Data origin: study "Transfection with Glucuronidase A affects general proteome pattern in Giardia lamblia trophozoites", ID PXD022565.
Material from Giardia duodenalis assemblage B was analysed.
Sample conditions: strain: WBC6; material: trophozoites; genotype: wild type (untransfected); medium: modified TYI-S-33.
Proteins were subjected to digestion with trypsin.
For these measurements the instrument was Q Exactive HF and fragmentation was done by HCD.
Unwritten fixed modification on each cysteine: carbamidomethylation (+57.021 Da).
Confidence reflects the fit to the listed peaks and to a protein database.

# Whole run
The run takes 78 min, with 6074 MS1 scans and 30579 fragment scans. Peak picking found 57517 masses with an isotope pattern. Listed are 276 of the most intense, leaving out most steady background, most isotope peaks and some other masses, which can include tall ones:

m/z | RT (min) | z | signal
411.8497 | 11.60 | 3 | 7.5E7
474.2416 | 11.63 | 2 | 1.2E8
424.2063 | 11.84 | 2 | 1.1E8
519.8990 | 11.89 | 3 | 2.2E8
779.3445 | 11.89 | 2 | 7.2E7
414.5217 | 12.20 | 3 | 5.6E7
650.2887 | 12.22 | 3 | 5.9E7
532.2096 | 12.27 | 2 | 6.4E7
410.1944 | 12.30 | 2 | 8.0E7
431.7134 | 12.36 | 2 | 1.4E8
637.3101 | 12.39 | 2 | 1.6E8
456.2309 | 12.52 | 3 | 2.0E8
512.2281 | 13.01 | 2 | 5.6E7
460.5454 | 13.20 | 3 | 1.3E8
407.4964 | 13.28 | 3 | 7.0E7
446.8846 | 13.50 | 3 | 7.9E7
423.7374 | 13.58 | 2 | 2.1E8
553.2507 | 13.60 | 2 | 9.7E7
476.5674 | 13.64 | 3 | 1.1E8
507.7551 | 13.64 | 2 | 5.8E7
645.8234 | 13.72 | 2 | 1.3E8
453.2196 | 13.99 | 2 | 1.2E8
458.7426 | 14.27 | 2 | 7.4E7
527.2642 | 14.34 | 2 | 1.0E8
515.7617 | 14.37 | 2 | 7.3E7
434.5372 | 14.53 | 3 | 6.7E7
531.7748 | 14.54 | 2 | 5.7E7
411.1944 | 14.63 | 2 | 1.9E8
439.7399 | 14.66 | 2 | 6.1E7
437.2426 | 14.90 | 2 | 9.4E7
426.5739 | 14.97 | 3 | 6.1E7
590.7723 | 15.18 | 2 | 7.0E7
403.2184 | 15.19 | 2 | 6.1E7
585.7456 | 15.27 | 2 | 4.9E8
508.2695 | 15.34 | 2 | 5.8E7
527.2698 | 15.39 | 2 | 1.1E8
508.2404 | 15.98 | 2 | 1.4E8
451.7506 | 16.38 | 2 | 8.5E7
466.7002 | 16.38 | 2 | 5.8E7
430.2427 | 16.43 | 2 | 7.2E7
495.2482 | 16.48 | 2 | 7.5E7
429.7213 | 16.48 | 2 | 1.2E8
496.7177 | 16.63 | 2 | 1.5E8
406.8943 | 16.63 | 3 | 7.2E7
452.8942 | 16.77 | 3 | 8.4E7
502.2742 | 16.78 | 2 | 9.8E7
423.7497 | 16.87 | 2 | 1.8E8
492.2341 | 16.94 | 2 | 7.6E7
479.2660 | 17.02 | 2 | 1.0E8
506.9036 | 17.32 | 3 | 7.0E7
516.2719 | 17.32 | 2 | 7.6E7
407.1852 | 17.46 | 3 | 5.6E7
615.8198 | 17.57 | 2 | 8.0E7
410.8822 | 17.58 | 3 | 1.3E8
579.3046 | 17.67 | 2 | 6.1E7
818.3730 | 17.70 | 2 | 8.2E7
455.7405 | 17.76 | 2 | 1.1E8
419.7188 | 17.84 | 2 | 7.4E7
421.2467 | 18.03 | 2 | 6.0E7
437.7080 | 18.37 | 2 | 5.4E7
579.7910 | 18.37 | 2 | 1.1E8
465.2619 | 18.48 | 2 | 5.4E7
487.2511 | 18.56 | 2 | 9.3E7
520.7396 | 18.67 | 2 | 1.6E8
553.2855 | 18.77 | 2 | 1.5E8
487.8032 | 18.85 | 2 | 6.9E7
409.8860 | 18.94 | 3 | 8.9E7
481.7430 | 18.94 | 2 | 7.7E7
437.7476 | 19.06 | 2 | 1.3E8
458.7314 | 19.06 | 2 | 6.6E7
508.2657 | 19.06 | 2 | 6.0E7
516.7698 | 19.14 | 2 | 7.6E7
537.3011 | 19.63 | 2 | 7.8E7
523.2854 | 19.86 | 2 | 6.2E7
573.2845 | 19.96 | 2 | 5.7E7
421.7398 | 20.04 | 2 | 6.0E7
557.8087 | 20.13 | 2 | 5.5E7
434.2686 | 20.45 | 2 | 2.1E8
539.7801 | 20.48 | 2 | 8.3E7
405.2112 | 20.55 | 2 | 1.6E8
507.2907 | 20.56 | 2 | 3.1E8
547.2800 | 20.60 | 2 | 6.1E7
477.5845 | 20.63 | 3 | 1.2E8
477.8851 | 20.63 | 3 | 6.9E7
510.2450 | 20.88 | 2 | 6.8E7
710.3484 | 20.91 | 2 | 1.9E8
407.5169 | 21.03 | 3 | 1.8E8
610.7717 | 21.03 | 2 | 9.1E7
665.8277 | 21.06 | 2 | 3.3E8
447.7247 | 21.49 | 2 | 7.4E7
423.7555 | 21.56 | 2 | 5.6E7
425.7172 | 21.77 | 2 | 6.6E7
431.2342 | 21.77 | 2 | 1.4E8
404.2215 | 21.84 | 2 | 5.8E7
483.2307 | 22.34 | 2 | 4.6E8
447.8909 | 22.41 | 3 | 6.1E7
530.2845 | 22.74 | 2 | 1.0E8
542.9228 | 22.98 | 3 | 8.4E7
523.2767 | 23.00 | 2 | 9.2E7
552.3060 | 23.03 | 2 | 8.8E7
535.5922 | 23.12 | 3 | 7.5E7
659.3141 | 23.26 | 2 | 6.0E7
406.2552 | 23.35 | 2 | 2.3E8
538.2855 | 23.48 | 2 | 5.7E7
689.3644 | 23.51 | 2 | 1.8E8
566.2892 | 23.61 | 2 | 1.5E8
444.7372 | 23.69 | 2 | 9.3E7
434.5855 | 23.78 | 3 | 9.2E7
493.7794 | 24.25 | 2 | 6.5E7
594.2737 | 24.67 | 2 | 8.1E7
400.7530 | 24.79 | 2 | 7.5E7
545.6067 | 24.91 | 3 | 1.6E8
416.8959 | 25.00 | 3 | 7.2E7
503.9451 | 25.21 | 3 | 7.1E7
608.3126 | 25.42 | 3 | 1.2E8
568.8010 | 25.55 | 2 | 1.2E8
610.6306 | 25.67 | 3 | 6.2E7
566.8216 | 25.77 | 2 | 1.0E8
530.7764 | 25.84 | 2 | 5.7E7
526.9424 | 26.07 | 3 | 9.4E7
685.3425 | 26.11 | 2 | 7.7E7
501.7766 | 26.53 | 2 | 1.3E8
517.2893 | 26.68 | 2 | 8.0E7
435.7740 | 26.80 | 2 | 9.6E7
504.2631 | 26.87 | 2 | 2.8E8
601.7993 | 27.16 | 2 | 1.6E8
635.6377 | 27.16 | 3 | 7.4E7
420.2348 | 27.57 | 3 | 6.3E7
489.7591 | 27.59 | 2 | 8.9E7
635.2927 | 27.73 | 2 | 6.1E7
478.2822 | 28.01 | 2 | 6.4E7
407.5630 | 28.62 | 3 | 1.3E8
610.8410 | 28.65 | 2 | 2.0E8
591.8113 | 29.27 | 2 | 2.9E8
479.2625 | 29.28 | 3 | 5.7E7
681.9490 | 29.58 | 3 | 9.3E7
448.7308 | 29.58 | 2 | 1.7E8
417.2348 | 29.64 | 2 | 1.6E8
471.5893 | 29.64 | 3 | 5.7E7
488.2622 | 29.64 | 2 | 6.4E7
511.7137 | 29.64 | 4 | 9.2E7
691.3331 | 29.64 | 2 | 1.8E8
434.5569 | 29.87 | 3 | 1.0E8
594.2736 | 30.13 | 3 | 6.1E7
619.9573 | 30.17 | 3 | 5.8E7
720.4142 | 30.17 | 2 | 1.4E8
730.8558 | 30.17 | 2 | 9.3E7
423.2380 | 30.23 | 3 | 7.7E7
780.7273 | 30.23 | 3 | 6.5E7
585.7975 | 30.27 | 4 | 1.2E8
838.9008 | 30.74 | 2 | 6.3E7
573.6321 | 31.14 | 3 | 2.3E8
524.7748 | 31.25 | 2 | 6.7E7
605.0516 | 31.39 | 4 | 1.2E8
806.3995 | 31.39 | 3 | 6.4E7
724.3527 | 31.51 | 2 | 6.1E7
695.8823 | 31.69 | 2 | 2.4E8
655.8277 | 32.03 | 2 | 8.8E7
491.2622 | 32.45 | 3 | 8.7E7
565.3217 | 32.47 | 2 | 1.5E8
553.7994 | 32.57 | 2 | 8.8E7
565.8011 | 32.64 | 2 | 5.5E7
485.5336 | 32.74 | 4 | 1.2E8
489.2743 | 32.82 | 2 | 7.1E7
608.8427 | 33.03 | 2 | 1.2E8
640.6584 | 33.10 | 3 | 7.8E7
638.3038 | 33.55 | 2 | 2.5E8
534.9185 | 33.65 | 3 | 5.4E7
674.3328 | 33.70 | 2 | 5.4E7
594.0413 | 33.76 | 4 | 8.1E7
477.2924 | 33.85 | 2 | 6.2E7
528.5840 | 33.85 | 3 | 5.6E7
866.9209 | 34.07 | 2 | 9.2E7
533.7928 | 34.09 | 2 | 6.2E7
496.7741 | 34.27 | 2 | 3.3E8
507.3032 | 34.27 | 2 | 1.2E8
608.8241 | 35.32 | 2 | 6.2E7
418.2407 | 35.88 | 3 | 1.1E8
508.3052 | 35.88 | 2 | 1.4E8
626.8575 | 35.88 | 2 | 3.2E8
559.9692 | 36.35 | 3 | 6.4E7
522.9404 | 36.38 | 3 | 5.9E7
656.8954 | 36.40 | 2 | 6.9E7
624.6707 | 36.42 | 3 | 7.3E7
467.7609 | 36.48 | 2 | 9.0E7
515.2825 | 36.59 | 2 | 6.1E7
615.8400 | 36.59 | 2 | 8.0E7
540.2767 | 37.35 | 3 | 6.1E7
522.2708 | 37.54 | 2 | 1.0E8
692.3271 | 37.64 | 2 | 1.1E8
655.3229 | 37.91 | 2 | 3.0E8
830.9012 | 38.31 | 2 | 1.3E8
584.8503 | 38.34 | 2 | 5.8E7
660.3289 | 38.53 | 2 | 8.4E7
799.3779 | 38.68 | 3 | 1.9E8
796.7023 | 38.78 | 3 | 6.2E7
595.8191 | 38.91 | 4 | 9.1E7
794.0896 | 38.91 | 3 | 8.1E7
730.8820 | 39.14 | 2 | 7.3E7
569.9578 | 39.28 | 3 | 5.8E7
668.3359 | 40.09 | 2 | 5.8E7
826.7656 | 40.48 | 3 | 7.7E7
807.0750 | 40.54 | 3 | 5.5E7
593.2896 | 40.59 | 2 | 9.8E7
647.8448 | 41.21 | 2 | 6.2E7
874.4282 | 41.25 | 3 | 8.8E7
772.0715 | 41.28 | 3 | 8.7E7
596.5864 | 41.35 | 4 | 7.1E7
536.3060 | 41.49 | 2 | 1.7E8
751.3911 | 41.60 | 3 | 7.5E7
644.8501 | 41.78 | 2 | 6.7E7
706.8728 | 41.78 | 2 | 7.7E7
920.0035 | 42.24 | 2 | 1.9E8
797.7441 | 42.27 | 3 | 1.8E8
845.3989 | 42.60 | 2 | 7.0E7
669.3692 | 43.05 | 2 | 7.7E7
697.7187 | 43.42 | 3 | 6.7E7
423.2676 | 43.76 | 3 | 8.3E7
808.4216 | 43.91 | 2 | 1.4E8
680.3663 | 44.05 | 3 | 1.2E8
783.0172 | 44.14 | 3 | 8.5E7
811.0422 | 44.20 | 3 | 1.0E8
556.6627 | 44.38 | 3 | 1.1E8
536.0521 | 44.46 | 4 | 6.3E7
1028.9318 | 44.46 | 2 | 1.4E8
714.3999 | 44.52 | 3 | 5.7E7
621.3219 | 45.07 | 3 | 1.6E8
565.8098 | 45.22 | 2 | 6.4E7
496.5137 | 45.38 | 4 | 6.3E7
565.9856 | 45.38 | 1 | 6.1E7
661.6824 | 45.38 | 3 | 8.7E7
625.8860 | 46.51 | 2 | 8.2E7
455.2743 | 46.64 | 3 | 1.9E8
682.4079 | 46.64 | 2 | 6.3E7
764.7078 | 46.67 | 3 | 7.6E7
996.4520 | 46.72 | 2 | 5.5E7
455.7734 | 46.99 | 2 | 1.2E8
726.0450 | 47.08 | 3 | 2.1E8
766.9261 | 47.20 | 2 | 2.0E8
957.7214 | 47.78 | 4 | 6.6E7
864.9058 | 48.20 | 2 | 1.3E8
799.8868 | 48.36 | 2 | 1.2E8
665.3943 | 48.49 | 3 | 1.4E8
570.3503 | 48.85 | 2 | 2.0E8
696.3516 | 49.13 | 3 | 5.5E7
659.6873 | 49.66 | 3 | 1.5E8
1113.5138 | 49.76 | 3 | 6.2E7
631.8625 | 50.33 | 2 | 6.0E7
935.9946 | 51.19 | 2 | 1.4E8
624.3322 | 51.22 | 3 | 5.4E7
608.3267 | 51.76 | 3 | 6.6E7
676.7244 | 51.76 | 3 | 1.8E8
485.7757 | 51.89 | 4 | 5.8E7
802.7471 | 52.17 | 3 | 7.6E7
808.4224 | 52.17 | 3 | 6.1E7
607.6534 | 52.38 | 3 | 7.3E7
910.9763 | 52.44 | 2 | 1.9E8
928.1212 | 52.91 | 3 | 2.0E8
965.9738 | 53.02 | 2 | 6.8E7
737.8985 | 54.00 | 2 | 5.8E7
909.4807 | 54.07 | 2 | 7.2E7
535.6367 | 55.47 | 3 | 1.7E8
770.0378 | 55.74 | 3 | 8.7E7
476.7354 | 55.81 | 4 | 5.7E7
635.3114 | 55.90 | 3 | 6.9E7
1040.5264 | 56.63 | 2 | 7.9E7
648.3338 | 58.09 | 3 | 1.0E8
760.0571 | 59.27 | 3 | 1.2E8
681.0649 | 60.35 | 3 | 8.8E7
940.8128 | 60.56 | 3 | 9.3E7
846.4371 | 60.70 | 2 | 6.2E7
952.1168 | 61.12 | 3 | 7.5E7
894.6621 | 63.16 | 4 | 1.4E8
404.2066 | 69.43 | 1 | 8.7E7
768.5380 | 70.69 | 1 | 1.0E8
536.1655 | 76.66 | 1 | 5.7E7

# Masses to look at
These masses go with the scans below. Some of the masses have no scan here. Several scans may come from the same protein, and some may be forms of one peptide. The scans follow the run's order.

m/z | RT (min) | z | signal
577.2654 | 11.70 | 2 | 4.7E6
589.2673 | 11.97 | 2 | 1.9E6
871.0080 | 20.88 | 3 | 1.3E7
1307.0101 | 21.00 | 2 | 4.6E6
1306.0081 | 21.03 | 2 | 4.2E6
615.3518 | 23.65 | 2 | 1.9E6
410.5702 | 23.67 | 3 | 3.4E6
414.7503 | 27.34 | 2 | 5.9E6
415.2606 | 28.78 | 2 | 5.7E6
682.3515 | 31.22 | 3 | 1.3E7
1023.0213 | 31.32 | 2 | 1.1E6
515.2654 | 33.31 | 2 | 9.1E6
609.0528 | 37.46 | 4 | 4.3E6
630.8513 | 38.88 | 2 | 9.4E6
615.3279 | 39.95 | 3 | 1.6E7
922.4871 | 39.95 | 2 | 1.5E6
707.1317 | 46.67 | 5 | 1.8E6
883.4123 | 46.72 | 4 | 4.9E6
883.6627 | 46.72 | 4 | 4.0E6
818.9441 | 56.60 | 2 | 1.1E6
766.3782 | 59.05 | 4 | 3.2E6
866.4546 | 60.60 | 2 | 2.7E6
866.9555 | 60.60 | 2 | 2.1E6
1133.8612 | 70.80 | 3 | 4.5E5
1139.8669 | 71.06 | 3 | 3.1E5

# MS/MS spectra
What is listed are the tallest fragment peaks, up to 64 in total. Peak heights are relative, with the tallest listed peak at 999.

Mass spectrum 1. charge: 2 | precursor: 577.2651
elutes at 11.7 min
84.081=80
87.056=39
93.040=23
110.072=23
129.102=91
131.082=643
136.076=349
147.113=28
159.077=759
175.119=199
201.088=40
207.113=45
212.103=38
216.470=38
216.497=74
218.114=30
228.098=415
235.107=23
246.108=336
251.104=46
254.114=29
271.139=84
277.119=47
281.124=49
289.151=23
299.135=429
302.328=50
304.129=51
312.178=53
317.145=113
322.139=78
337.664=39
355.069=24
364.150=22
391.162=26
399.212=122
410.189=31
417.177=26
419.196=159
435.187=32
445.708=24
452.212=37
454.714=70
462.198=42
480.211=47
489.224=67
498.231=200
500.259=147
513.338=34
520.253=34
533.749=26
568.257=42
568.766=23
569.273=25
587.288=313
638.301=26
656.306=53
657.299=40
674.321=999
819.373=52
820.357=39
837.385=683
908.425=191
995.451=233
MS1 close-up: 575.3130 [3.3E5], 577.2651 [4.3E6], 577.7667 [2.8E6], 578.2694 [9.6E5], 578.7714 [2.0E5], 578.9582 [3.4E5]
Peptide candidates: {"SASAYSSTSHR": "99%"}
Matched peaks: {"110.07": "H immonium", "131.08": "a2", "136.08": "Y immonium", "159.08": "b2", "175.12": "y1", "207.11": "int(AY-28)", "218.11": "a3", "228.10": "b3-18", "235.11": "int(AY)", "246.11": "b3", "251.10": "int(YS)", "289.15": "a4", "299.14": "b4-18", "304.13": "int(SAY-18)", "312.18": "y2", "317.15": "b4", "322.14": "int(SAY)", "337.66": "y6^2", "399.21": "y3", "410.19": "y7-18^2", "419.20": "y7^2", "445.71": "y8-18^2", "452.21": "a5", "454.71": "y8^2", "462.20": "b5-18", "480.21": "b5", "489.22": "y9-18^2", "498.23": "y9^2", "500.26": "y4", "533.75": "y10^2", "568.26": "prec-18^2", "587.29": "y5", "656.31": "y6-18", "657.30": "y6-17", "674.32": "y6", "819.37": "y7-18", "820.36": "y7-17", "837.39": "y7", "908.43": "y8", "995.45": "y9"}

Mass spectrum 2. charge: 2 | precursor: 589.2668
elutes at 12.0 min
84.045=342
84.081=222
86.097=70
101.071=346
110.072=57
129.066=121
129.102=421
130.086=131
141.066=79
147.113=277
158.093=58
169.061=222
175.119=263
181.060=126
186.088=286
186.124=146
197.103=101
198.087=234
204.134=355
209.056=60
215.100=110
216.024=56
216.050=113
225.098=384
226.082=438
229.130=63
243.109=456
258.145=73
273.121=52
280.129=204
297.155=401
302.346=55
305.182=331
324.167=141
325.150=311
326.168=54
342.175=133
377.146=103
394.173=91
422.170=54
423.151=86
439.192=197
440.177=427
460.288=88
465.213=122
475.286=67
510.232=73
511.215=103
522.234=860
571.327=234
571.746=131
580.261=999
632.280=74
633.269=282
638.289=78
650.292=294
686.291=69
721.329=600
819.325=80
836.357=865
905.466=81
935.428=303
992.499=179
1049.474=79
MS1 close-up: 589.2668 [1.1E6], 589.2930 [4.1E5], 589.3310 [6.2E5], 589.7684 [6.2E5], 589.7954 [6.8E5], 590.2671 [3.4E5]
Peptide candidates: {"QNVDAQGCTGK": "99%"}
Matched peaks: {"84.05": "Q-17 immonium", "84.08": "K-17 immonium", "101.07": "a1", "129.10": "y1-18", "130.09": "y1-17", "147.11": "y1", "158.09": "int(QG-28)", "186.09": "int(QG)", "186.12": "y2-18", "204.13": "y2", "215.10": "int(VD)", "225.10": "b2-18", "226.08": "b2-17", "243.11": "b2", "305.18": "y3", "324.17": "b3-18", "325.15": "b3-17", "342.18": "b3", "439.19": "b4-18", "440.18": "b4-17", "465.21": "y4", "510.23": "b5-18", "511.22": "b5-17", "522.23": "y5", "580.26": "prec-18^2", "632.28": "y6-18", "633.27": "y6-17", "638.29": "b6-18", "650.29": "y6", "721.33": "y7", "819.33": "y8-17", "836.36": "y8", "935.43": "y9", "1049.47": "y10"}

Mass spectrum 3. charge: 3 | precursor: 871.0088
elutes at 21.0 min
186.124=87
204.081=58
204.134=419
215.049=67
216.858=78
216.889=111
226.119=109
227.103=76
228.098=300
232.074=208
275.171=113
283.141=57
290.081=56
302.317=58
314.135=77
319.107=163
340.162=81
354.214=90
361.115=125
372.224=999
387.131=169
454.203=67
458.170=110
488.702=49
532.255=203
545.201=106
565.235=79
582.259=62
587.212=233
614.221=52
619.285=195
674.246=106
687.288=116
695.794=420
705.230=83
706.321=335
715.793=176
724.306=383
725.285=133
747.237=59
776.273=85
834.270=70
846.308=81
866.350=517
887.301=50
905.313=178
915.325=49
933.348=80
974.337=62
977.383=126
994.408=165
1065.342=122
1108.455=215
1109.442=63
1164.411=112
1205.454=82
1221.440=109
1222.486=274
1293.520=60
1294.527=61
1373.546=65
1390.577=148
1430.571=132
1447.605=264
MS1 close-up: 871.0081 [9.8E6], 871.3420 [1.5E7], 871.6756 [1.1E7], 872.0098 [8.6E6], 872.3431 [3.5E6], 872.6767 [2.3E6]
Peptide candidates: {"ACSPECAECVGPANNQCSSCPAGK": "99%"}
Matched peaks: {"186.12": "y2-18", "204.08": "a2", "204.13": "y2", "226.12": "int(GPA)", "227.10": "int(PE)", "232.07": "b2", "275.17": "y3", "283.14": "int(PAN)", "290.08": "int(EC)", "314.14": "int(SPE)", "319.11": "b3", "340.16": "int(GPAN)", "354.21": "y4-18", "361.12": "int(ECA)", "372.22": "y4", "387.13": "int(PEC)", "458.17": "int(PECA)", "488.70": "y9-18^2", "532.26": "y5", "545.20": "b5", "587.21": "int(PECAE)", "619.29": "y6", "687.29": "y13-17^2", "695.79": "y13^2", "705.23": "b6", "706.32": "y7", "715.79": "y14-17^2", "724.31": "y14^2", "776.27": "b7", "866.35": "y8", "887.30": "b8-18", "905.31": "b8", "977.38": "y9-17", "994.41": "y9", "1065.34": "b9", "1108.46": "y10", "1164.41": "b10", "1205.45": "y11-17", "1221.44": "b11", "1222.49": "y11", "1293.52": "y12", "1294.53": "y12 M+1", "1373.55": "y13-17", "1390.58": "y13", "1430.57": "y14-17", "1447.61": "y14"}

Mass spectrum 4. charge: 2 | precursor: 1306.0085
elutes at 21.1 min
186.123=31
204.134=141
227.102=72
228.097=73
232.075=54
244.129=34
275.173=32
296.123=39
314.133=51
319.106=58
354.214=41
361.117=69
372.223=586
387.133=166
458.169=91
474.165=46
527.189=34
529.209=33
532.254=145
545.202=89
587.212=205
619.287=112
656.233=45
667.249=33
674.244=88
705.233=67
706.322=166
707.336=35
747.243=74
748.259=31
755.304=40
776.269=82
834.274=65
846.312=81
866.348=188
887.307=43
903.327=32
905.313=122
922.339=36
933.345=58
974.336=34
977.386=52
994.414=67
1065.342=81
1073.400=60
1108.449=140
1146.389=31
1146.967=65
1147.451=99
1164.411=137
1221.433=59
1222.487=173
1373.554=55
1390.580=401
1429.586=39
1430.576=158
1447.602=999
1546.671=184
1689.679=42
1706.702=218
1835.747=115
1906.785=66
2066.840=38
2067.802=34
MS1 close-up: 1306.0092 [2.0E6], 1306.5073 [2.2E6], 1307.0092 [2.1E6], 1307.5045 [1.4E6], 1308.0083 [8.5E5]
Same neutral mass as scan 3, at another charge and at about the same time. The peaks in common include that scan's y6, y7, y8, y9, y10, y11, y13 and y14.
Peptide candidates: {"ACSPECAECVGPANNQCSSCPAGK": "99%"}
Matched peaks: {"186.12": "y2-18", "204.13": "y2", "227.10": "int(PE)", "232.08": "b2", "275.17": "y3", "296.12": "int(SPE-18)", "314.13": "int(SPE)", "319.11": "b3", "354.21": "y4-18", "361.12": "int(ECA)", "372.22": "y4", "387.13": "int(PEC)", "458.17": "int(PECA)", "474.17": "int(CSPE)", "527.19": "b5-18", "532.25": "y5", "545.20": "b5", "587.21": "int(PECAE)", "619.29": "y6", "705.23": "b6", "706.32": "y7", "747.24": "int(PECAEC)", "776.27": "b7", "866.35": "y8", "887.31": "b8-18", "905.31": "b8", "977.39": "y9-17", "994.41": "y9", "1065.34": "b9", "1108.45": "y10", "1146.97": "y21^2", "1164.41": "b10", "1221.43": "b11", "1222.49": "y11", "1373.55": "y13-17", "1390.58": "y13", "1429.59": "y14-18", "1430.58": "y14-17", "1447.60": "y14", "1546.67": "y15", "1689.68": "y16-17", "1706.70": "y16", "1835.75": "y17", "1906.79": "y18"}

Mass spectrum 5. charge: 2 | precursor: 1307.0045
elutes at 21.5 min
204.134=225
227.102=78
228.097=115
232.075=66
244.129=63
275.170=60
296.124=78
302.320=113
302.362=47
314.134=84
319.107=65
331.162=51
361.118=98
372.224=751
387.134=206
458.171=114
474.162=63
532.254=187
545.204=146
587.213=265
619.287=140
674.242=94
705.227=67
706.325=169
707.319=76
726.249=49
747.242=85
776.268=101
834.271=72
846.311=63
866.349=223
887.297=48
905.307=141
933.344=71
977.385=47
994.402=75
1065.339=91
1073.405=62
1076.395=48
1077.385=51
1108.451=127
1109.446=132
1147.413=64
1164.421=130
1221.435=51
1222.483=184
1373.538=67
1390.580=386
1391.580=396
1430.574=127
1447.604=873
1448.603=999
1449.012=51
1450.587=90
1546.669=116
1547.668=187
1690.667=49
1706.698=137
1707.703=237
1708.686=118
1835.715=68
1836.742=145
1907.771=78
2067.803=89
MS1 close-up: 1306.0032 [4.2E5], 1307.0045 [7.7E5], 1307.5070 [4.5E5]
Peptide candidates: {"ACSPECAECVGPAN[Deamidated]NQCSSCPAGK via the M+1 peak": "60%", "ACSPECAECVGPANNQCSSCPAGK via the M+2 peak": "20%", "ACSPECAECVGPANN[Deamidated]QCSSCPAGK via the M+1 peak": "10%"}
Either deamidation, or the instrument picked a heavier isotope.
Matched peaks (first sequence): {"204.13": "y2", "227.10": "int(PE)", "232.08": "b2", "275.17": "y3", "296.12": "int(SPE-18)", "314.13": "int(SPE)", "319.11": "b3", "361.12": "int(ECA)", "372.22": "y4", "387.13": "int(PEC)", "458.17": "int(PECA)", "474.16": "int(CSPE)", "532.25": "y5", "545.20": "b5", "587.21": "int(PECAE)", "619.29": "y6", "705.23": "b6", "706.33": "y7", "747.24": "int(PECAEC)", "776.27": "b7", "866.35": "y8", "887.30": "b8-18", "905.31": "b8", "977.39": "y9-17", "994.40": "y9", "1065.34": "b9", "1108.45": "y10", "1109.45": "y10 M+1", "1164.42": "b10", "1221.44": "b11", "1373.54": "y13-18", "1391.58": "y13", "1430.57": "y14-18", "1448.60": "y14", "1547.67": "y15", "1690.67": "y16-17", "1707.70": "y16", "1836.74": "y17", "1907.77": "y18", "2067.80": "y19"}

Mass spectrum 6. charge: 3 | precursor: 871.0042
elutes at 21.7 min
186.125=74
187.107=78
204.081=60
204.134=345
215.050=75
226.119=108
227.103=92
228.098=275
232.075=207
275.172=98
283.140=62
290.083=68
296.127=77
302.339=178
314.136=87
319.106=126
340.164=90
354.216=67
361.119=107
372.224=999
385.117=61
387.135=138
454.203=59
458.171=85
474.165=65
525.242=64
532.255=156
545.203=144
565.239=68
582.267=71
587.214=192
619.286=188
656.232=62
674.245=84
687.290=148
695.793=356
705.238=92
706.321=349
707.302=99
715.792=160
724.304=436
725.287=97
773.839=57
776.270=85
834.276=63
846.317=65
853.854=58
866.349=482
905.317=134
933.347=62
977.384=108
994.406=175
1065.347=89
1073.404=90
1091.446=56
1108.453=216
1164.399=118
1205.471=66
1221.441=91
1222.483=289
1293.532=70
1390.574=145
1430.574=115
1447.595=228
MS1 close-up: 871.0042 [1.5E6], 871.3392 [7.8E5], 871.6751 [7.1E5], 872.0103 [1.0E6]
The same neutral mass as scan 4, at another charge. Recurring here: scan 4's y6, y7, y8, y9, y10, y11, y13 and y14.
Peptide candidates: {"ACSPECAECVGPANNQCSSCPAGK": "99%"}
Matched peaks: {"186.13": "y2-18", "187.11": "y2-17", "204.08": "a2", "204.13": "y2", "226.12": "int(GPA)", "227.10": "int(PE)", "232.08": "b2", "275.17": "y3", "283.14": "int(PAN)", "290.08": "int(EC)", "296.13": "int(SPE-18)", "314.14": "int(SPE)", "319.11": "b3", "340.16": "int(GPAN)", "354.22": "y4-18", "361.12": "int(ECA)", "372.22": "y4", "387.14": "int(PEC)", "458.17": "int(PECA)", "474.17": "int(CSPE)", "525.24": "int(PANNQ)", "532.26": "y5", "545.20": "b5", "587.21": "int(PECAE)", "619.29": "y6", "687.29": "y13-17^2", "695.79": "y13^2", "705.24": "b6", "706.32": "y7", "715.79": "y14-17^2", "724.30": "y14^2", "773.84": "y15^2", "776.27": "b7", "853.85": "y16^2", "866.35": "y8", "905.32": "b8", "977.38": "y9-17", "994.41": "y9", "1065.35": "b9", "1108.45": "y10", "1164.40": "b10", "1205.47": "y11-17", "1221.44": "b11", "1222.48": "y11", "1293.53": "y12", "1390.57": "y13", "1430.57": "y14-17", "1447.60": "y14"}

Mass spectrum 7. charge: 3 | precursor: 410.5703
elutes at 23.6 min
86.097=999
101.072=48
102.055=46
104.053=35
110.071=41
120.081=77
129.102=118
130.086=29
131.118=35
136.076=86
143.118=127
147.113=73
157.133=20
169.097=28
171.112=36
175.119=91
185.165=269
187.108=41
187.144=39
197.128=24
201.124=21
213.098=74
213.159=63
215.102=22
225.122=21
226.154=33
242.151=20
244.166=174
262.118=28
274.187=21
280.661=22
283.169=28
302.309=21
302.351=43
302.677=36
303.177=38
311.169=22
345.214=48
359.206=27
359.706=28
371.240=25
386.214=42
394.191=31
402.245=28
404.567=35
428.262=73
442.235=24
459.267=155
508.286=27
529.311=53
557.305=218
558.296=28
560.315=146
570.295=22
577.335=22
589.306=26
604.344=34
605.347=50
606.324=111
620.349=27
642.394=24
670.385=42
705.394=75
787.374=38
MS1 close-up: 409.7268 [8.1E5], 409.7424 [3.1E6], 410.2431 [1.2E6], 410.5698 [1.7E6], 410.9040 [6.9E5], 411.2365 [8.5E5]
Peptide candidates: {"RTLGELTGQVR": "99%"}
Matched peaks: {"86.10": "L/I immonium", "101.07": "Q immonium", "102.06": "E immonium", "143.12": "int(LG-28)", "171.11": "int(LG)", "175.12": "y1", "274.19": "y2", "280.66": "y5^2", "371.24": "b3", "402.25": "y3", "404.57": "prec-18^3", "428.26": "b4", "442.24": "y4-17", "459.27": "y4", "529.31": "a5", "557.31": "b5", "560.32": "y5", "642.39": "a6", "670.39": "b6"}

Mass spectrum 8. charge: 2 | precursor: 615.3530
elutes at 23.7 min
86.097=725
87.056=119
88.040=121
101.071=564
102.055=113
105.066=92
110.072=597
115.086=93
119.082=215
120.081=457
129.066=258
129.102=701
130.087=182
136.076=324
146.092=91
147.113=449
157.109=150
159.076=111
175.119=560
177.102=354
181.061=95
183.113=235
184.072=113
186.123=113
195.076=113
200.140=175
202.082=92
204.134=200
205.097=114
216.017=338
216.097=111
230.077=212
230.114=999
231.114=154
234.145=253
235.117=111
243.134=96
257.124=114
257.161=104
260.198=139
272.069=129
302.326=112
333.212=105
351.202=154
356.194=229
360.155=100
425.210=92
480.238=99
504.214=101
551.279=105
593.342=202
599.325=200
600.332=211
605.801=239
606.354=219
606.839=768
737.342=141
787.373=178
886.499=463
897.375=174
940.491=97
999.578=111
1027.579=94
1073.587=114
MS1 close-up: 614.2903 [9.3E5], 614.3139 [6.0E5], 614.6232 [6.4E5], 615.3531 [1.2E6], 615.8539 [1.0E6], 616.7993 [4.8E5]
Peptide candidates: {"RTLGELTGQVR": "60%"}
Matched peaks: {"86.10": "L/I immonium", "101.07": "Q immonium", "102.06": "E immonium", "157.11": "y1-18", "175.12": "y1", "257.16": "y2-17", "606.35": "prec-18^2", "606.84": "prec-17^2", "1073.59": "y10"}

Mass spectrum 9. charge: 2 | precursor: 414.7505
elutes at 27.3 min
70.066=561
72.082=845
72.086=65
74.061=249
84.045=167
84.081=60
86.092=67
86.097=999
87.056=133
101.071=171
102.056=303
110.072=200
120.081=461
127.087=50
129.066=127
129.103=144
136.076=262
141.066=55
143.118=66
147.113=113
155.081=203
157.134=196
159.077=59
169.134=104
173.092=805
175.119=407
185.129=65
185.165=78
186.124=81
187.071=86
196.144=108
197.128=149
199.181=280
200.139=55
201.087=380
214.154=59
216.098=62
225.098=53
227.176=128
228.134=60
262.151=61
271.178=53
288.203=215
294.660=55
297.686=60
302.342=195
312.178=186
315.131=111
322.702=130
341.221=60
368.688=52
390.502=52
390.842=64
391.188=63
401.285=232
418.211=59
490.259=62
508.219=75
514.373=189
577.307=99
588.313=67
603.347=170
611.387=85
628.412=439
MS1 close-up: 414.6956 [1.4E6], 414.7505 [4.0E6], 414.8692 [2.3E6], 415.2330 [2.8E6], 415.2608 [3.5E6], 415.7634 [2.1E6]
Peptide candidates: {"AENLLLR": "98%"}
Protein: non-specific serine/threonine protein kinase (QR46_3641, A0A132NQT4)
Matched peaks: {"84.05": "E-18 immonium", "86.10": "L/I immonium", "87.06": "N immonium", "102.06": "E immonium", "173.09": "a2", "175.12": "y1", "201.09": "b2", "271.18": "y2-17", "288.20": "y2", "315.13": "b3", "341.22": "int(NLL)", "401.29": "y3", "514.37": "y4", "611.39": "y5-17", "628.41": "y5"}

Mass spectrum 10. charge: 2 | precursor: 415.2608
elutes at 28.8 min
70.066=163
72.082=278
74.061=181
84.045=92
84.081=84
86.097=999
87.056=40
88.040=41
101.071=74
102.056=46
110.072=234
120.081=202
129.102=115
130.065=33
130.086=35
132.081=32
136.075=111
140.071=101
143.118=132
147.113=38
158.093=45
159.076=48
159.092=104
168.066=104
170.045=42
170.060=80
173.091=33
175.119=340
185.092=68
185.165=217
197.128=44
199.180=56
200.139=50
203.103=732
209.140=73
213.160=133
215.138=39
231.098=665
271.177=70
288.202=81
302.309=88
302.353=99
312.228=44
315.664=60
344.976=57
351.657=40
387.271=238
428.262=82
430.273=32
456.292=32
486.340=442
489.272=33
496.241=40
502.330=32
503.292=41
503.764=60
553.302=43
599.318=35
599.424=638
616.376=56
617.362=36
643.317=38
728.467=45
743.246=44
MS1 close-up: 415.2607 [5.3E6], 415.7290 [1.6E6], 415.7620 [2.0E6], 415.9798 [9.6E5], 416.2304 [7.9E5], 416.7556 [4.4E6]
Peptide candidates: {"TEIVVLR": "99%"}
Protein: non-specific serine/threonine protein kinase (QR46_3641, A0A132NQT4)
Matched peaks: {"72.08": "V immonium", "74.06": "a1", "84.05": "E-18 immonium", "86.10": "L/I immonium", "102.06": "E immonium", "158.09": "y1-17", "175.12": "y1", "185.17": "int(IV-28)", "203.10": "a2", "213.16": "int(IV)", "231.10": "b2", "271.18": "y2-17", "288.20": "y2", "312.23": "int(IVV)", "387.27": "y3", "486.34": "y4", "599.42": "y5", "728.47": "y6"}

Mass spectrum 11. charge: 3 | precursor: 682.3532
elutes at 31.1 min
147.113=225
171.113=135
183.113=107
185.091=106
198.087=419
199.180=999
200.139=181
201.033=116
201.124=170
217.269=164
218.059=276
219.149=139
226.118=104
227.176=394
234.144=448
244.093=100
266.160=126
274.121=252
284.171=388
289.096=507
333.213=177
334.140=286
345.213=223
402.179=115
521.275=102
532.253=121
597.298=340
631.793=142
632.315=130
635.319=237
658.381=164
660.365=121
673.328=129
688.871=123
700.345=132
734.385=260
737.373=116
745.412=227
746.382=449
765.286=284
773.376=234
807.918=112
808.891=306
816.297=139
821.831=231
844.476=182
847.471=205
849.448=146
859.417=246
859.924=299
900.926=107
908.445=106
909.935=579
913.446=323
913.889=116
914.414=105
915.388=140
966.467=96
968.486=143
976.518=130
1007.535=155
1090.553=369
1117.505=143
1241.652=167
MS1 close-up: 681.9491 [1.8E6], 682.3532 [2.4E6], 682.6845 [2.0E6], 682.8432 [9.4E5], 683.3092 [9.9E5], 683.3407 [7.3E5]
Peptide candidates: {"LLTTACGSPHYVSPEVVSK": "99%"}
Protein: non-specific serine/threonine protein kinase (QR46_3641, A0A132NQT4)
Matched peaks: {"147.11": "y1", "199.18": "a2", "227.18": "b2", "234.14": "y2", "289.10": "int(ACG)", "333.21": "y3", "658.38": "y6", "745.41": "y7", "773.38": "y14^2", "808.89": "y15^2", "844.48": "y8", "859.42": "y16^2", "859.92": "y16^2 M+1", "900.93": "y17-18^2", "909.94": "y17^2", "1007.54": "y9", "1241.65": "y11"}
Likely co-fragmented peptide: LCNELVNTCIK, 2+, precursor 682.34. Ions: b2 274.12, y4 521.28, y5 635.32, y6 734.39, y7 847.47, y8 976.52, y9 1090.55

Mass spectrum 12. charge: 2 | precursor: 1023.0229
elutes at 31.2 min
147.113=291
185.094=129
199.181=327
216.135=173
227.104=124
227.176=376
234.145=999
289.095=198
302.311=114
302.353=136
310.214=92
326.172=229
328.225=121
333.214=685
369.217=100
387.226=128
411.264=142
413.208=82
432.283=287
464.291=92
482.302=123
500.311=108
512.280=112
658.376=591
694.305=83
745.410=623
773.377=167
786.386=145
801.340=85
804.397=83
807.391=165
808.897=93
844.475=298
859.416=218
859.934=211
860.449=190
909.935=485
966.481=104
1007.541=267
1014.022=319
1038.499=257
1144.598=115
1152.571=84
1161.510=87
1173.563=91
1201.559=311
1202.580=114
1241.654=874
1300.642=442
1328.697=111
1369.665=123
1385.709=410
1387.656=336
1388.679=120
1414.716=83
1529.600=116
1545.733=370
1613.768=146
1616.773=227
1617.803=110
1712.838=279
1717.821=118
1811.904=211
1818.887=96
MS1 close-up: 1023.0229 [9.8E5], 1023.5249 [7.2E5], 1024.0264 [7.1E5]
Same neutral mass as scan 11, at another charge and at about the same time. The peaks in common include that scan's y7, y8, y9, y11, y14^2, y15^2, y16^2 and y17^2.
Peptide candidates: {"LLTTACGSPHYVSPEVVSK": "99%"}
Protein: non-specific serine/threonine protein kinase (QR46_3641, A0A132NQT4)
Matched peaks: {"147.11": "y1", "185.09": "int(SP)", "199.18": "a2", "216.14": "y2-18", "227.10": "int(PE)", "227.18": "b2", "234.15": "y2", "289.10": "int(ACG)", "310.21": "b3-18", "326.17": "int(PEV)", "328.23": "b3", "333.21": "y3", "387.23": "int(LTTA)", "411.26": "b4-18", "432.28": "y4", "482.30": "b5-18", "500.31": "b5", "658.38": "y6", "745.41": "y7", "773.38": "y14^2", "786.39": "b8-18", "804.40": "b8", "807.39": "b15^2", "808.90": "y15^2", "844.48": "y8", "859.42": "y16^2", "909.94": "y17^2", "966.48": "y18^2", "1007.54": "y9", "1014.02": "prec-18^2", "1038.50": "b10", "1144.60": "y10", "1201.56": "b11", "1241.65": "y11", "1300.64": "b12", "1328.70": "y12", "1369.67": "b13-18", "1385.71": "y13", "1387.66": "b13", "1545.73": "y14", "1613.77": "b15", "1616.77": "y15", "1712.84": "b16", "1717.82": "y16", "1811.90": "b17", "1818.89": "y17"}

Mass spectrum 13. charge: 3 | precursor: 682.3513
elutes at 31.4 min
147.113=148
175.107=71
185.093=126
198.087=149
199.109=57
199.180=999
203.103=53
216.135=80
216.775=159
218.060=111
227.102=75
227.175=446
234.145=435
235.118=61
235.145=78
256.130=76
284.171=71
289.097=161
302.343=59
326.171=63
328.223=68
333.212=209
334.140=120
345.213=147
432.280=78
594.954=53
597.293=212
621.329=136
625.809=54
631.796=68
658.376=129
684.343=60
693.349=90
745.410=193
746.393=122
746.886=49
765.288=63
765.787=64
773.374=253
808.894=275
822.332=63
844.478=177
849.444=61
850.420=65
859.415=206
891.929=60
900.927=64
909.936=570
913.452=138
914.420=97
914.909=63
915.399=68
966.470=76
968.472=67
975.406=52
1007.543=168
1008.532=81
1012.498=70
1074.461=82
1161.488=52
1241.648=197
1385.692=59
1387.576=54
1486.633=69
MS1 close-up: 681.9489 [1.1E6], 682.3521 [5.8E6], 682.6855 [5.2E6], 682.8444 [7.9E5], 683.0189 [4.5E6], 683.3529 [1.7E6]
Same neutral mass as scan 12, at another charge and at about the same time. Shared peaks include scan 12's y9, y11, y13, y14^2, y15^2, y16^2, y17^2 and y18^2.
Peptide candidates: {"LLTTACGSPHYVSPEVVSK": "99%"}
Protein: non-specific serine/threonine protein kinase (QR46_3641, A0A132NQT4)
Matched peaks: {"147.11": "y1", "175.11": "int(TT-28)", "185.09": "int(SP)", "199.11": "int(PE-28)", "199.18": "a2", "203.10": "int(TT)", "216.14": "y2-18", "218.06": "int(CG)", "227.10": "int(PE)", "227.18": "b2", "234.15": "y2", "235.12": "int(PH)", "235.15": "y2 M+1", "289.10": "int(ACG)", "326.17": "int(PEV)", "328.22": "b3", "333.21": "y3", "432.28": "y4", "621.33": "y11^2", "658.38": "y6", "684.34": "y13-18^2", "693.35": "y13^2", "745.41": "y7", "773.37": "y14^2", "808.89": "y15^2", "844.48": "y8", "859.42": "y16^2", "900.93": "y17-18^2", "909.94": "y17^2", "966.47": "y18^2", "1007.54": "y9", "1241.65": "y11", "1385.69": "y13"}

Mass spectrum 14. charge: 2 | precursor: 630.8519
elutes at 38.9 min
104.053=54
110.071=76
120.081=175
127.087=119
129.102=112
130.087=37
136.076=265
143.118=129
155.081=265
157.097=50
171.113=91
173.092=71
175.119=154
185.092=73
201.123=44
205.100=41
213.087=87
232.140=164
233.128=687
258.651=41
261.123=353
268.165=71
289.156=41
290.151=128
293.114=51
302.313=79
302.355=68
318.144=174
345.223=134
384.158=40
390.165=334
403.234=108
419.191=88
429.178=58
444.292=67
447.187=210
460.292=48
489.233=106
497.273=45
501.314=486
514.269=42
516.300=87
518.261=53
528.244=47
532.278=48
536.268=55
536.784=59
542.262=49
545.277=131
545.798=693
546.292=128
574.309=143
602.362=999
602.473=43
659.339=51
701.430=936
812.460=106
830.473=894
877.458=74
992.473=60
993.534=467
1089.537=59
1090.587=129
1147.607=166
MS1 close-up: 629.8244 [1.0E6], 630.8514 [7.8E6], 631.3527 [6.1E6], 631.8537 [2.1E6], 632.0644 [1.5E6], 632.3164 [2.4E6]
Peptide candidates: {"IGPYEVTGVLGR": "99%"}
Protein: non-specific serine/threonine protein kinase (QR46_3641, A0A132NQT4)
Matched peaks: {"127.09": "int(GP-28)", "129.10": "int(GV-28)", "136.08": "Y immonium", "143.12": "a2", "155.08": "int(GP)", "157.10": "int(GV)", "171.11": "b2", "175.12": "y1", "201.12": "int(VT)", "232.14": "y2", "233.13": "int(PY-28)", "261.12": "int(PY)", "268.17": "b3", "293.11": "int(YE)", "318.14": "int(GPY)", "345.22": "y3", "390.17": "int(PYE)", "444.29": "y4", "447.19": "int(GPYE)", "489.23": "int(PYEV)", "497.27": "y9^2", "501.31": "y5", "542.26": "b5-18", "545.80": "y10^2", "574.31": "y11^2", "602.36": "y6", "659.34": "b6", "701.43": "y7", "812.46": "y8-18", "830.47": "y8", "993.53": "y9", "1090.59": "y10", "1147.61": "y11"}

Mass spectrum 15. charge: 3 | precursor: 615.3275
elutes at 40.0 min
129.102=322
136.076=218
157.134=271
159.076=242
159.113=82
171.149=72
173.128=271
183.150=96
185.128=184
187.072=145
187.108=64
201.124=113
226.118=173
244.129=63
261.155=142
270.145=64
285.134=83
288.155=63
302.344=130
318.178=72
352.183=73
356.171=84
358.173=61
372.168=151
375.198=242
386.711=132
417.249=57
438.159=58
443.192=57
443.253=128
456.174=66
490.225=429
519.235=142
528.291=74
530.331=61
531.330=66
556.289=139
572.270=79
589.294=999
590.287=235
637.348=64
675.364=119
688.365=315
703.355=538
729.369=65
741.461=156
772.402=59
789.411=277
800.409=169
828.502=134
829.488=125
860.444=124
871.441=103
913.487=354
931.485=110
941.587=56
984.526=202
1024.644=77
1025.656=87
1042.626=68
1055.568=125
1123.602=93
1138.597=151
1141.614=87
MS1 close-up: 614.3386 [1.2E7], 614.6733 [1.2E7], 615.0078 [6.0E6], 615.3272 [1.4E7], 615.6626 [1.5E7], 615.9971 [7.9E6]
Peptide candidates: {"LAYAHFPIAATVVDNNK": "99%"}
Matched peaks: {"129.10": "y1-18", "136.08": "Y immonium", "157.13": "a2", "173.13": "int(TV-28)", "185.13": "b2", "201.12": "int(TV)", "244.13": "y2-17", "261.16": "y2", "285.13": "int(HF)", "352.18": "b6^2", "356.17": "int(AHF)", "358.17": "y3-17", "372.17": "int(YAH)", "375.20": "y3", "490.23": "y4", "519.24": "int(YAHF)", "528.29": "b10^2", "556.29": "b5", "572.27": "y5-17", "589.29": "y5", "675.36": "a6", "688.37": "y6", "703.36": "b6", "789.41": "y7", "800.41": "b7", "860.44": "y8", "913.49": "b8", "931.49": "y9", "984.53": "b9", "1055.57": "b10", "1123.60": "y11-18", "1138.60": "b11-18", "1141.61": "y11"}

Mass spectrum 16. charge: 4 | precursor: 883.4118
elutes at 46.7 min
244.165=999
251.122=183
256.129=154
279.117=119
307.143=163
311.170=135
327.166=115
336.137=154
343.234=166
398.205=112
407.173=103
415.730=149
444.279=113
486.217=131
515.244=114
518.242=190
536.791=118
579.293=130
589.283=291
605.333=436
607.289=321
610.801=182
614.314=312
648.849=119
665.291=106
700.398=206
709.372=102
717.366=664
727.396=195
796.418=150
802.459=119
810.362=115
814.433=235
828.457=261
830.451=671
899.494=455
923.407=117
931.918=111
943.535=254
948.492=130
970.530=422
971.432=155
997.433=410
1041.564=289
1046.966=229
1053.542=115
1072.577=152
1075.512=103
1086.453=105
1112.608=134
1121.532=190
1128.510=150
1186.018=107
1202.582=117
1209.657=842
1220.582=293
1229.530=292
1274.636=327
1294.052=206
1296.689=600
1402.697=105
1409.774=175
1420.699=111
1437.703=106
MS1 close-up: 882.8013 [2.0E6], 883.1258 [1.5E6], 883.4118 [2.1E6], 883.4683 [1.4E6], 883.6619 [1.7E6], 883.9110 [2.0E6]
Peptide candidates: {"RPSFTQILESDYVMQDKEYLDSYREECK via the M+1 peak": "90%"}
Protein: non-specific serine/threonine protein kinase (QR46_3641, A0A132NQT4)
Matched peaks: {"307.14": "y2", "415.73": "b7^2", "486.22": "y7^2", "536.79": "b9^2", "665.29": "y15^3", "717.37": "b6", "802.46": "a7", "830.45": "b7", "923.41": "y14-17^2", "931.92": "y14^2", "943.54": "b8", "971.43": "y7", "997.43": "y15^2", "1046.97": "y16^2", "1072.58": "b9", "1075.51": "b18-18^2", "1086.45": "y8", "1128.51": "y17^2", "1186.02": "y18^2", "1229.53": "y19^2", "1274.64": "b11", "1294.05": "y20^2", "1437.70": "b12"}

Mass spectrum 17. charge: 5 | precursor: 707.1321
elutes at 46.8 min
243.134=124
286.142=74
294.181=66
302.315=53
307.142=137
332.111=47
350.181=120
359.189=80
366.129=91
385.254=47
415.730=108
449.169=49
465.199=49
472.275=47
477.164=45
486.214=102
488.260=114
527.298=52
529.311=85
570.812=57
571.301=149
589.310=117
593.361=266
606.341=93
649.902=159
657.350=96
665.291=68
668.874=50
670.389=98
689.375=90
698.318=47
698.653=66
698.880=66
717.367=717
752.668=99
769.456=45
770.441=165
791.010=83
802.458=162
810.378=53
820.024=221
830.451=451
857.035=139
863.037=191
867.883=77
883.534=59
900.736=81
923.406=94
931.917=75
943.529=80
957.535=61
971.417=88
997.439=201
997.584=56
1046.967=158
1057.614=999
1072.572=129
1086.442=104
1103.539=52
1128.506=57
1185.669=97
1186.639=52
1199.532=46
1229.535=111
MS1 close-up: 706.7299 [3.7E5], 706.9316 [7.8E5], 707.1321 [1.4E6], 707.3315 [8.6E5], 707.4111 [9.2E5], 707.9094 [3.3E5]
Peptide candidates: {"RPSFTQILESDYVMQDKEYLDSYREECK via the M+2 peak": "99%"}
Protein: non-specific serine/threonine protein kinase (QR46_3641, A0A132NQT4)
Matched peaks: {"243.13": "int(LE)", "307.14": "y2", "332.11": "int(ESD)", "350.18": "b6-18^2", "359.19": "b6^2", "366.13": "int(SDY)", "415.73": "b7^2", "465.20": "int(SDYV)", "472.28": "b8^2", "486.21": "y7^2", "488.26": "b4", "571.30": "b5-18", "589.31": "b5", "665.29": "y15^3", "689.38": "a6", "698.32": "y16^3", "698.65": "y16^3 M+1", "717.37": "b6", "752.67": "y17^3", "791.01": "y18^3", "802.46": "a7", "810.38": "y12^2", "820.02": "y19^3", "830.45": "b7", "863.04": "y20^3", "867.88": "y13^2", "900.74": "y21^3", "923.41": "y14-17^2", "931.92": "y14^2", "943.53": "b8", "971.42": "y7", "997.44": "y15^2", "1046.97": "y16^2", "1072.57": "b9", "1086.44": "y8", "1128.51": "y17^2", "1199.53": "y9", "1229.54": "y19^2"}

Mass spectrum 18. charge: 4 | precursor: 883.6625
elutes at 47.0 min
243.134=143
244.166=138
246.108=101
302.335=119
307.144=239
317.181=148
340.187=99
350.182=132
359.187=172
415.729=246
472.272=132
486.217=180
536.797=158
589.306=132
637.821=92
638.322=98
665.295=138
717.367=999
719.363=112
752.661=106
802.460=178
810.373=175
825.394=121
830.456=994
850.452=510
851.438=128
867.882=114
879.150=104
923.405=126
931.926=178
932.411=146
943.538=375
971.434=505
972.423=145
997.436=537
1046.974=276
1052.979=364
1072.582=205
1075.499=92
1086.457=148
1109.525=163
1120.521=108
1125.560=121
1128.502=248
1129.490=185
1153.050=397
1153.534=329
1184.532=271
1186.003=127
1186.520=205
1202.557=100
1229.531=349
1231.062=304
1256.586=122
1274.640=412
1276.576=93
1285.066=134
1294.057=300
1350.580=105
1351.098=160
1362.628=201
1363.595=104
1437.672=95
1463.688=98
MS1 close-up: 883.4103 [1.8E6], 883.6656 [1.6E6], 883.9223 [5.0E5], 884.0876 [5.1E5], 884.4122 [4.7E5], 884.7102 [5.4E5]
Peptide candidates: {"RPSFTQILESDYVMQDKEYLDSYREECK via the M+2 peak": "99%"}
Protein: non-specific serine/threonine protein kinase (QR46_3641, A0A132NQT4)
Matched peaks: {"243.13": "int(LE)", "307.14": "y2", "350.18": "b6-18^2", "359.19": "b6^2", "415.73": "b7^2", "472.27": "b8^2", "486.22": "y7^2", "536.80": "b9^2", "589.31": "b5", "637.82": "b11^2", "638.32": "b11^2 M+1", "665.30": "y15^3", "717.37": "b6", "719.36": "b12^2", "752.66": "y17^3", "802.46": "a7", "810.37": "y12^2", "825.39": "b14-18^2", "830.46": "b7", "867.88": "y13^2", "923.41": "y14-17^2", "931.93": "y14^2", "943.54": "b8", "971.43": "y7", "997.44": "y15^2", "1046.97": "y16^2", "1072.58": "b9", "1075.50": "b18-18^2", "1086.46": "y8", "1128.50": "y17^2", "1186.00": "y18^2", "1229.53": "y19^2", "1274.64": "b11", "1285.07": "y20-18^2", "1294.06": "y20^2", "1350.58": "y21^2"}

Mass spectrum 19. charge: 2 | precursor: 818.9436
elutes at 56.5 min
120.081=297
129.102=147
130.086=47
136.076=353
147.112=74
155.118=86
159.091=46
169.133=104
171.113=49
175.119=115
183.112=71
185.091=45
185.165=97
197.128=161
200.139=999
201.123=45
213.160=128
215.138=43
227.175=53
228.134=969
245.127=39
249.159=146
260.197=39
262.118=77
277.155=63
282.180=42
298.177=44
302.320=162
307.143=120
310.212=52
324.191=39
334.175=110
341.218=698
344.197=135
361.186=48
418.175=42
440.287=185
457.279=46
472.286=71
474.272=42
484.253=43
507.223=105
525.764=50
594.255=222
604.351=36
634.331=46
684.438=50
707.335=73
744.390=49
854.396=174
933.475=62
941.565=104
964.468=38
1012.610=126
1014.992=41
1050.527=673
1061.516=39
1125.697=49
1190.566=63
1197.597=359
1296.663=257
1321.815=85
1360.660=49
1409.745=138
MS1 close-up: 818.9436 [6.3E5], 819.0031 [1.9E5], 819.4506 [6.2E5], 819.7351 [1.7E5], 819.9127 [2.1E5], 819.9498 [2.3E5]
Peptide candidates: {"NIIVFPVFISAECK": "99%"}
Matched peaks: {"120.08": "F immonium", "129.10": "y1-18", "130.09": "y1-17", "147.11": "y1", "169.13": "int(PV-28)", "183.11": "int(IS-18)", "185.17": "int(IV-28)", "197.13": "int(PV)", "200.14": "a2", "201.12": "int(IS)", "213.16": "int(IV)", "227.18": "int(II)", "228.13": "b2", "245.13": "int(FP)", "307.14": "y2", "324.19": "b3-17", "341.22": "b3", "344.20": "int(VFP)", "418.18": "y3-18", "440.29": "b4", "457.28": "int(IVFP)", "507.22": "y4", "525.76": "y9^2", "594.26": "y5", "707.34": "y6", "1050.53": "y9", "1197.60": "y10", "1296.66": "y11", "1409.75": "y12"}

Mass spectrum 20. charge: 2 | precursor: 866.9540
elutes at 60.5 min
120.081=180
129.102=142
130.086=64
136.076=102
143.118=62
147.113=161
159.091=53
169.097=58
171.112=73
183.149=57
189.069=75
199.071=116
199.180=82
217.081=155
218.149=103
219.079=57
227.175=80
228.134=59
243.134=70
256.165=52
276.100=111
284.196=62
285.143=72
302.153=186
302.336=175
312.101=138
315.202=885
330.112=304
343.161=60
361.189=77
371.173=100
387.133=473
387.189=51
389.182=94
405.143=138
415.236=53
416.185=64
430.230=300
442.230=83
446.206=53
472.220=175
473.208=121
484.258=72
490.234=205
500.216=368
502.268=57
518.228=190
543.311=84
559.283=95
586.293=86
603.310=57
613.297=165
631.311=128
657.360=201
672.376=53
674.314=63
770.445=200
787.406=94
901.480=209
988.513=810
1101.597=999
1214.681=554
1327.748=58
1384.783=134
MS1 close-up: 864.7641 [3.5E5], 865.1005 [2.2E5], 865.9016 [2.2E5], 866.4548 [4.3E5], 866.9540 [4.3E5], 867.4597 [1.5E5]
Peptide candidates: {"ESMGLIISMLNIDPAK via the M+1 peak": "99%"}
Protein: non-specific serine/threonine protein kinase (QR46_3641, A0A132NQT4)
Matched peaks: {"129.10": "y1-18", "130.09": "y1-17", "143.12": "int(GL-28)", "147.11": "y1", "169.10": "int(PA)", "171.11": "int(GL)", "189.07": "int(MG)", "199.07": "b2-18", "199.18": "int(LI-28)", "217.08": "b2", "218.15": "y2", "219.08": "int(SM)", "227.18": "int(LI)", "228.13": "int(LN)", "276.10": "int(SMG)", "284.20": "int(GLI)", "302.15": "int(MGL)", "315.20": "y3", "330.11": "b3-18", "343.16": "int(NID)", "387.13": "b4-18", "405.14": "b4", "415.24": "int(MGLI)", "430.23": "y4", "446.21": "int(SMLN)", "490.23": "a5", "500.22": "b5-18", "518.23": "b5", "543.31": "y5", "613.30": "b6-18", "631.31": "b6", "657.36": "y6", "770.45": "y7", "901.48": "y8", "988.51": "y9", "1101.60": "y10", "1214.68": "y11", "1384.78": "y13"}

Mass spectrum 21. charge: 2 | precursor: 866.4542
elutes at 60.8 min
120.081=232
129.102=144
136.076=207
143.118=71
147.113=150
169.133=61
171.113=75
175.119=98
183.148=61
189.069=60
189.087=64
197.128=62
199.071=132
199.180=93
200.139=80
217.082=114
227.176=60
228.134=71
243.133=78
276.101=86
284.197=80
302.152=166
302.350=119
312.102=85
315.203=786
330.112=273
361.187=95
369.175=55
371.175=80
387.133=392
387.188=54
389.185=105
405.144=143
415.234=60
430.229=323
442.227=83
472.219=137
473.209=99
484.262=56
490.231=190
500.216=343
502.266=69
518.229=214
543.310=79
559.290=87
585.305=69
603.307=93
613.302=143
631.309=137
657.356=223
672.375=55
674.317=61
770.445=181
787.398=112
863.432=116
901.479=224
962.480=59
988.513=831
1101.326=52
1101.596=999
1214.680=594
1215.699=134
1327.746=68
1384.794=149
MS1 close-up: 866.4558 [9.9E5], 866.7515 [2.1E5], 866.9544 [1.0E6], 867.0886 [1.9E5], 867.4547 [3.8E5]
Peptide candidates: {"ESMGLIISMLNIDPAK": "99%"}
Protein: non-specific serine/threonine protein kinase (QR46_3641, A0A132NQT4)
Matched peaks: {"129.10": "y1-18", "143.12": "int(GL-28)", "147.11": "y1", "171.11": "int(GL)", "189.07": "int(MG)", "189.09": "a2", "199.07": "b2-18", "199.18": "int(LI-28)", "200.14": "y2-18", "217.08": "b2", "227.18": "int(LI)", "228.13": "int(LN)", "276.10": "int(SMG)", "284.20": "int(GLI)", "302.15": "int(MGL)", "315.20": "y3", "330.11": "b3-18", "387.13": "b4-18", "389.19": "int(SMGL)", "405.14": "b4", "415.23": "int(MGLI)", "430.23": "y4", "490.23": "a5", "500.22": "b5-18", "518.23": "b5", "543.31": "y5", "613.30": "b6-18", "631.31": "b6", "657.36": "y6", "770.45": "y7", "901.48": "y8", "962.48": "b9", "988.51": "y9", "1101.60": "y10", "1214.68": "y11", "1384.79": "y13"}

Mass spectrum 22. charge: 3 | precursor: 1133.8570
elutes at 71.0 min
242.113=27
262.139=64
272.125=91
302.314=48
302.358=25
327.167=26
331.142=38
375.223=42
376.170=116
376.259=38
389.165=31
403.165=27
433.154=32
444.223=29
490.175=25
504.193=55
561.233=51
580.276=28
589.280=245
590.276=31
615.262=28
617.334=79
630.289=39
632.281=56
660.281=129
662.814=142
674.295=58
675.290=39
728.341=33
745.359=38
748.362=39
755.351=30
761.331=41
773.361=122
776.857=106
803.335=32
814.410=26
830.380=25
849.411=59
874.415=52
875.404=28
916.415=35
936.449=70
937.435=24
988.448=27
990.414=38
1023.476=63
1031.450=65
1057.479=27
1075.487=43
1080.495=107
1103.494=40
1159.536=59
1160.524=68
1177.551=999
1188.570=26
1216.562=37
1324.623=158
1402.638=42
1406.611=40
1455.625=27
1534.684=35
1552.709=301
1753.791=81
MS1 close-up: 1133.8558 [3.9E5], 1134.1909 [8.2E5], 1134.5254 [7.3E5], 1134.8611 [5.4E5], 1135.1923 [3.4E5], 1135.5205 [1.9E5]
Peptide candidates: {"GVDMWAIGCILGEMLGGSPMFPGSSTMNQLDK": "99%"}
Matched peaks: {"242.11": "int(GSP)", "262.14": "y2", "272.13": "b3", "331.14": "int(IGC)", "375.22": "y3", "376.17": "int(PMF)", "389.17": "int(MWA)", "403.17": "b4", "433.15": "int(DMW)", "504.19": "int(DMWA)", "561.23": "int(PGSSTM)", "580.28": "y11-18^2", "589.28": "y11^2", "617.33": "y5", "632.28": "a6", "660.28": "b6", "662.81": "y12^2", "728.34": "y13^2", "748.36": "y6", "755.35": "b7-18", "773.36": "b7", "776.86": "y14^2", "830.38": "b8", "849.41": "y7", "936.45": "y8", "990.41": "b9", "1023.48": "y9", "1080.50": "y10", "1103.49": "b10", "1159.54": "y11-18", "1160.52": "y11-17", "1177.55": "y11", "1216.56": "b11", "1324.62": "y12", "1402.64": "b13", "1534.68": "y14-18", "1552.71": "y14", "1753.79": "y17"}

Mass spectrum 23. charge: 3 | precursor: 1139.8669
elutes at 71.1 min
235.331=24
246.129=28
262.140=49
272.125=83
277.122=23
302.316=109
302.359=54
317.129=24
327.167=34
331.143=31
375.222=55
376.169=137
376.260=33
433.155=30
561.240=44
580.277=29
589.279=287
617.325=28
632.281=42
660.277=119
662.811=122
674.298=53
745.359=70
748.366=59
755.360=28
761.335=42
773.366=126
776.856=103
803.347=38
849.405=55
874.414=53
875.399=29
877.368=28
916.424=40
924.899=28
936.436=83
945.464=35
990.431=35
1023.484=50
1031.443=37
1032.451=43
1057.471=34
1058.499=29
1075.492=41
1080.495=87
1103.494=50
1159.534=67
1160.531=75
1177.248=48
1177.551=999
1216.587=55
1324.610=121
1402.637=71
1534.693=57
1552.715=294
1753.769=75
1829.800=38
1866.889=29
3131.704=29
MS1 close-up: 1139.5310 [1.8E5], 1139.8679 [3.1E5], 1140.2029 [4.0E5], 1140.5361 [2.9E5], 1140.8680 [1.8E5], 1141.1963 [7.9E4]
Peptide candidates: {"GVDMWAIGCILGEM[Oxidation]LGGSPMFPGSSTMNQLDK via the M+2 peak": "90%"}
Matched peaks: {"262.14": "y2", "272.13": "b3", "331.14": "int(IGC)", "375.22": "y3", "376.17": "int(PMF)", "433.16": "int(DMW)", "580.28": "y11-18^2", "589.28": "y11^2", "617.33": "y5", "660.28": "b6", "662.81": "y12^2", "748.37": "y6", "755.36": "b7-18", "773.37": "b7", "776.86": "y14^2", "849.41": "y7", "936.44": "y8", "990.43": "b9", "1023.48": "y9", "1080.50": "y10", "1103.49": "b10", "1159.53": "y11-18", "1160.53": "y11-17", "1177.55": "y11", "1216.59": "b11", "1324.61": "y12", "1402.64": "b13", "1534.69": "y14-18", "1552.72": "y14", "1753.77": "y17", "1866.89": "y18"}

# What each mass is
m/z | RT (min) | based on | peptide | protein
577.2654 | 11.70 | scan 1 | SASAYSSTSHR | -
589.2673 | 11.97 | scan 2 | QNVDAQGCTGK | -
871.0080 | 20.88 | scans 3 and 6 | ACSPECAECVGPANNQCSSCPAGK | -
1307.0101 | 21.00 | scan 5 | ACSPECAECVGPAN[Deamidated]NQCSSCPAGK via the M+1 peak (uncertain) | -
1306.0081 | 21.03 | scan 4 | ACSPECAECVGPANNQCSSCPAGK | -
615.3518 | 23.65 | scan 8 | RTLGELTGQVR (uncertain) | -
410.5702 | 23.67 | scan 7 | RTLGELTGQVR | -
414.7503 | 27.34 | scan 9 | AENLLLR | non-specific serine/threonine protein kinase (A0A132NQT4)
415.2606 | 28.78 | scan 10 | TEIVVLR | non-specific serine/threonine protein kinase (A0A132NQT4)
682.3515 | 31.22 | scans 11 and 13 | LLTTACGSPHYVSPEVVSK | non-specific serine/threonine protein kinase (A0A132NQT4)
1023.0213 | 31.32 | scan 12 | LLTTACGSPHYVSPEVVSK | non-specific serine/threonine protein kinase (A0A132NQT4)
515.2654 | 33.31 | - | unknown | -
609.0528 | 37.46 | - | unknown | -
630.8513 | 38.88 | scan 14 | IGPYEVTGVLGR | non-specific serine/threonine protein kinase (A0A132NQT4)
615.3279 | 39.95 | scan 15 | LAYAHFPIAATVVDNNK | -
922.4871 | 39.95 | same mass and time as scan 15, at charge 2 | LAYAHFPIAATVVDNNK | -
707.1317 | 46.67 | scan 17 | RPSFTQILESDYVMQDKEYLDSYREECK via the M+2 peak | non-specific serine/threonine protein kinase (A0A132NQT4)
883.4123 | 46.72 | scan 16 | RPSFTQILESDYVMQDKEYLDSYREECK via the M+1 peak | non-specific serine/threonine protein kinase (A0A132NQT4)
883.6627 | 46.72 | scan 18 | RPSFTQILESDYVMQDKEYLDSYREECK via the M+2 peak | non-specific serine/threonine protein kinase (A0A132NQT4)
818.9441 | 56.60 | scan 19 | NIIVFPVFISAECK | -
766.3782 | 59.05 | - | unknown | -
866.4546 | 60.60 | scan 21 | ESMGLIISMLNIDPAK | non-specific serine/threonine protein kinase (A0A132NQT4)
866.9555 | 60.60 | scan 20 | ESMGLIISMLNIDPAK via the M+1 peak | non-specific serine/threonine protein kinase (A0A132NQT4)
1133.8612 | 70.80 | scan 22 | GVDMWAIGCILGEMLGGSPMFPGSSTMNQLDK | -
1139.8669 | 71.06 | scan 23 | GVDMWAIGCILGEM[Oxidation]LGGSPMFPGSSTMNQLDK via the M+2 peak | -

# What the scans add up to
- Scans 9, 10, 11, 12, 13, 14, 16, 17, 18, 20 and 21: 6 peptides of non-specific serine/threonine protein kinase (QR46_3641, A0A132NQT4). These scans cover residues 6-17, 56-62, 134-140, 181-199 and 260-303 of its 338 residues.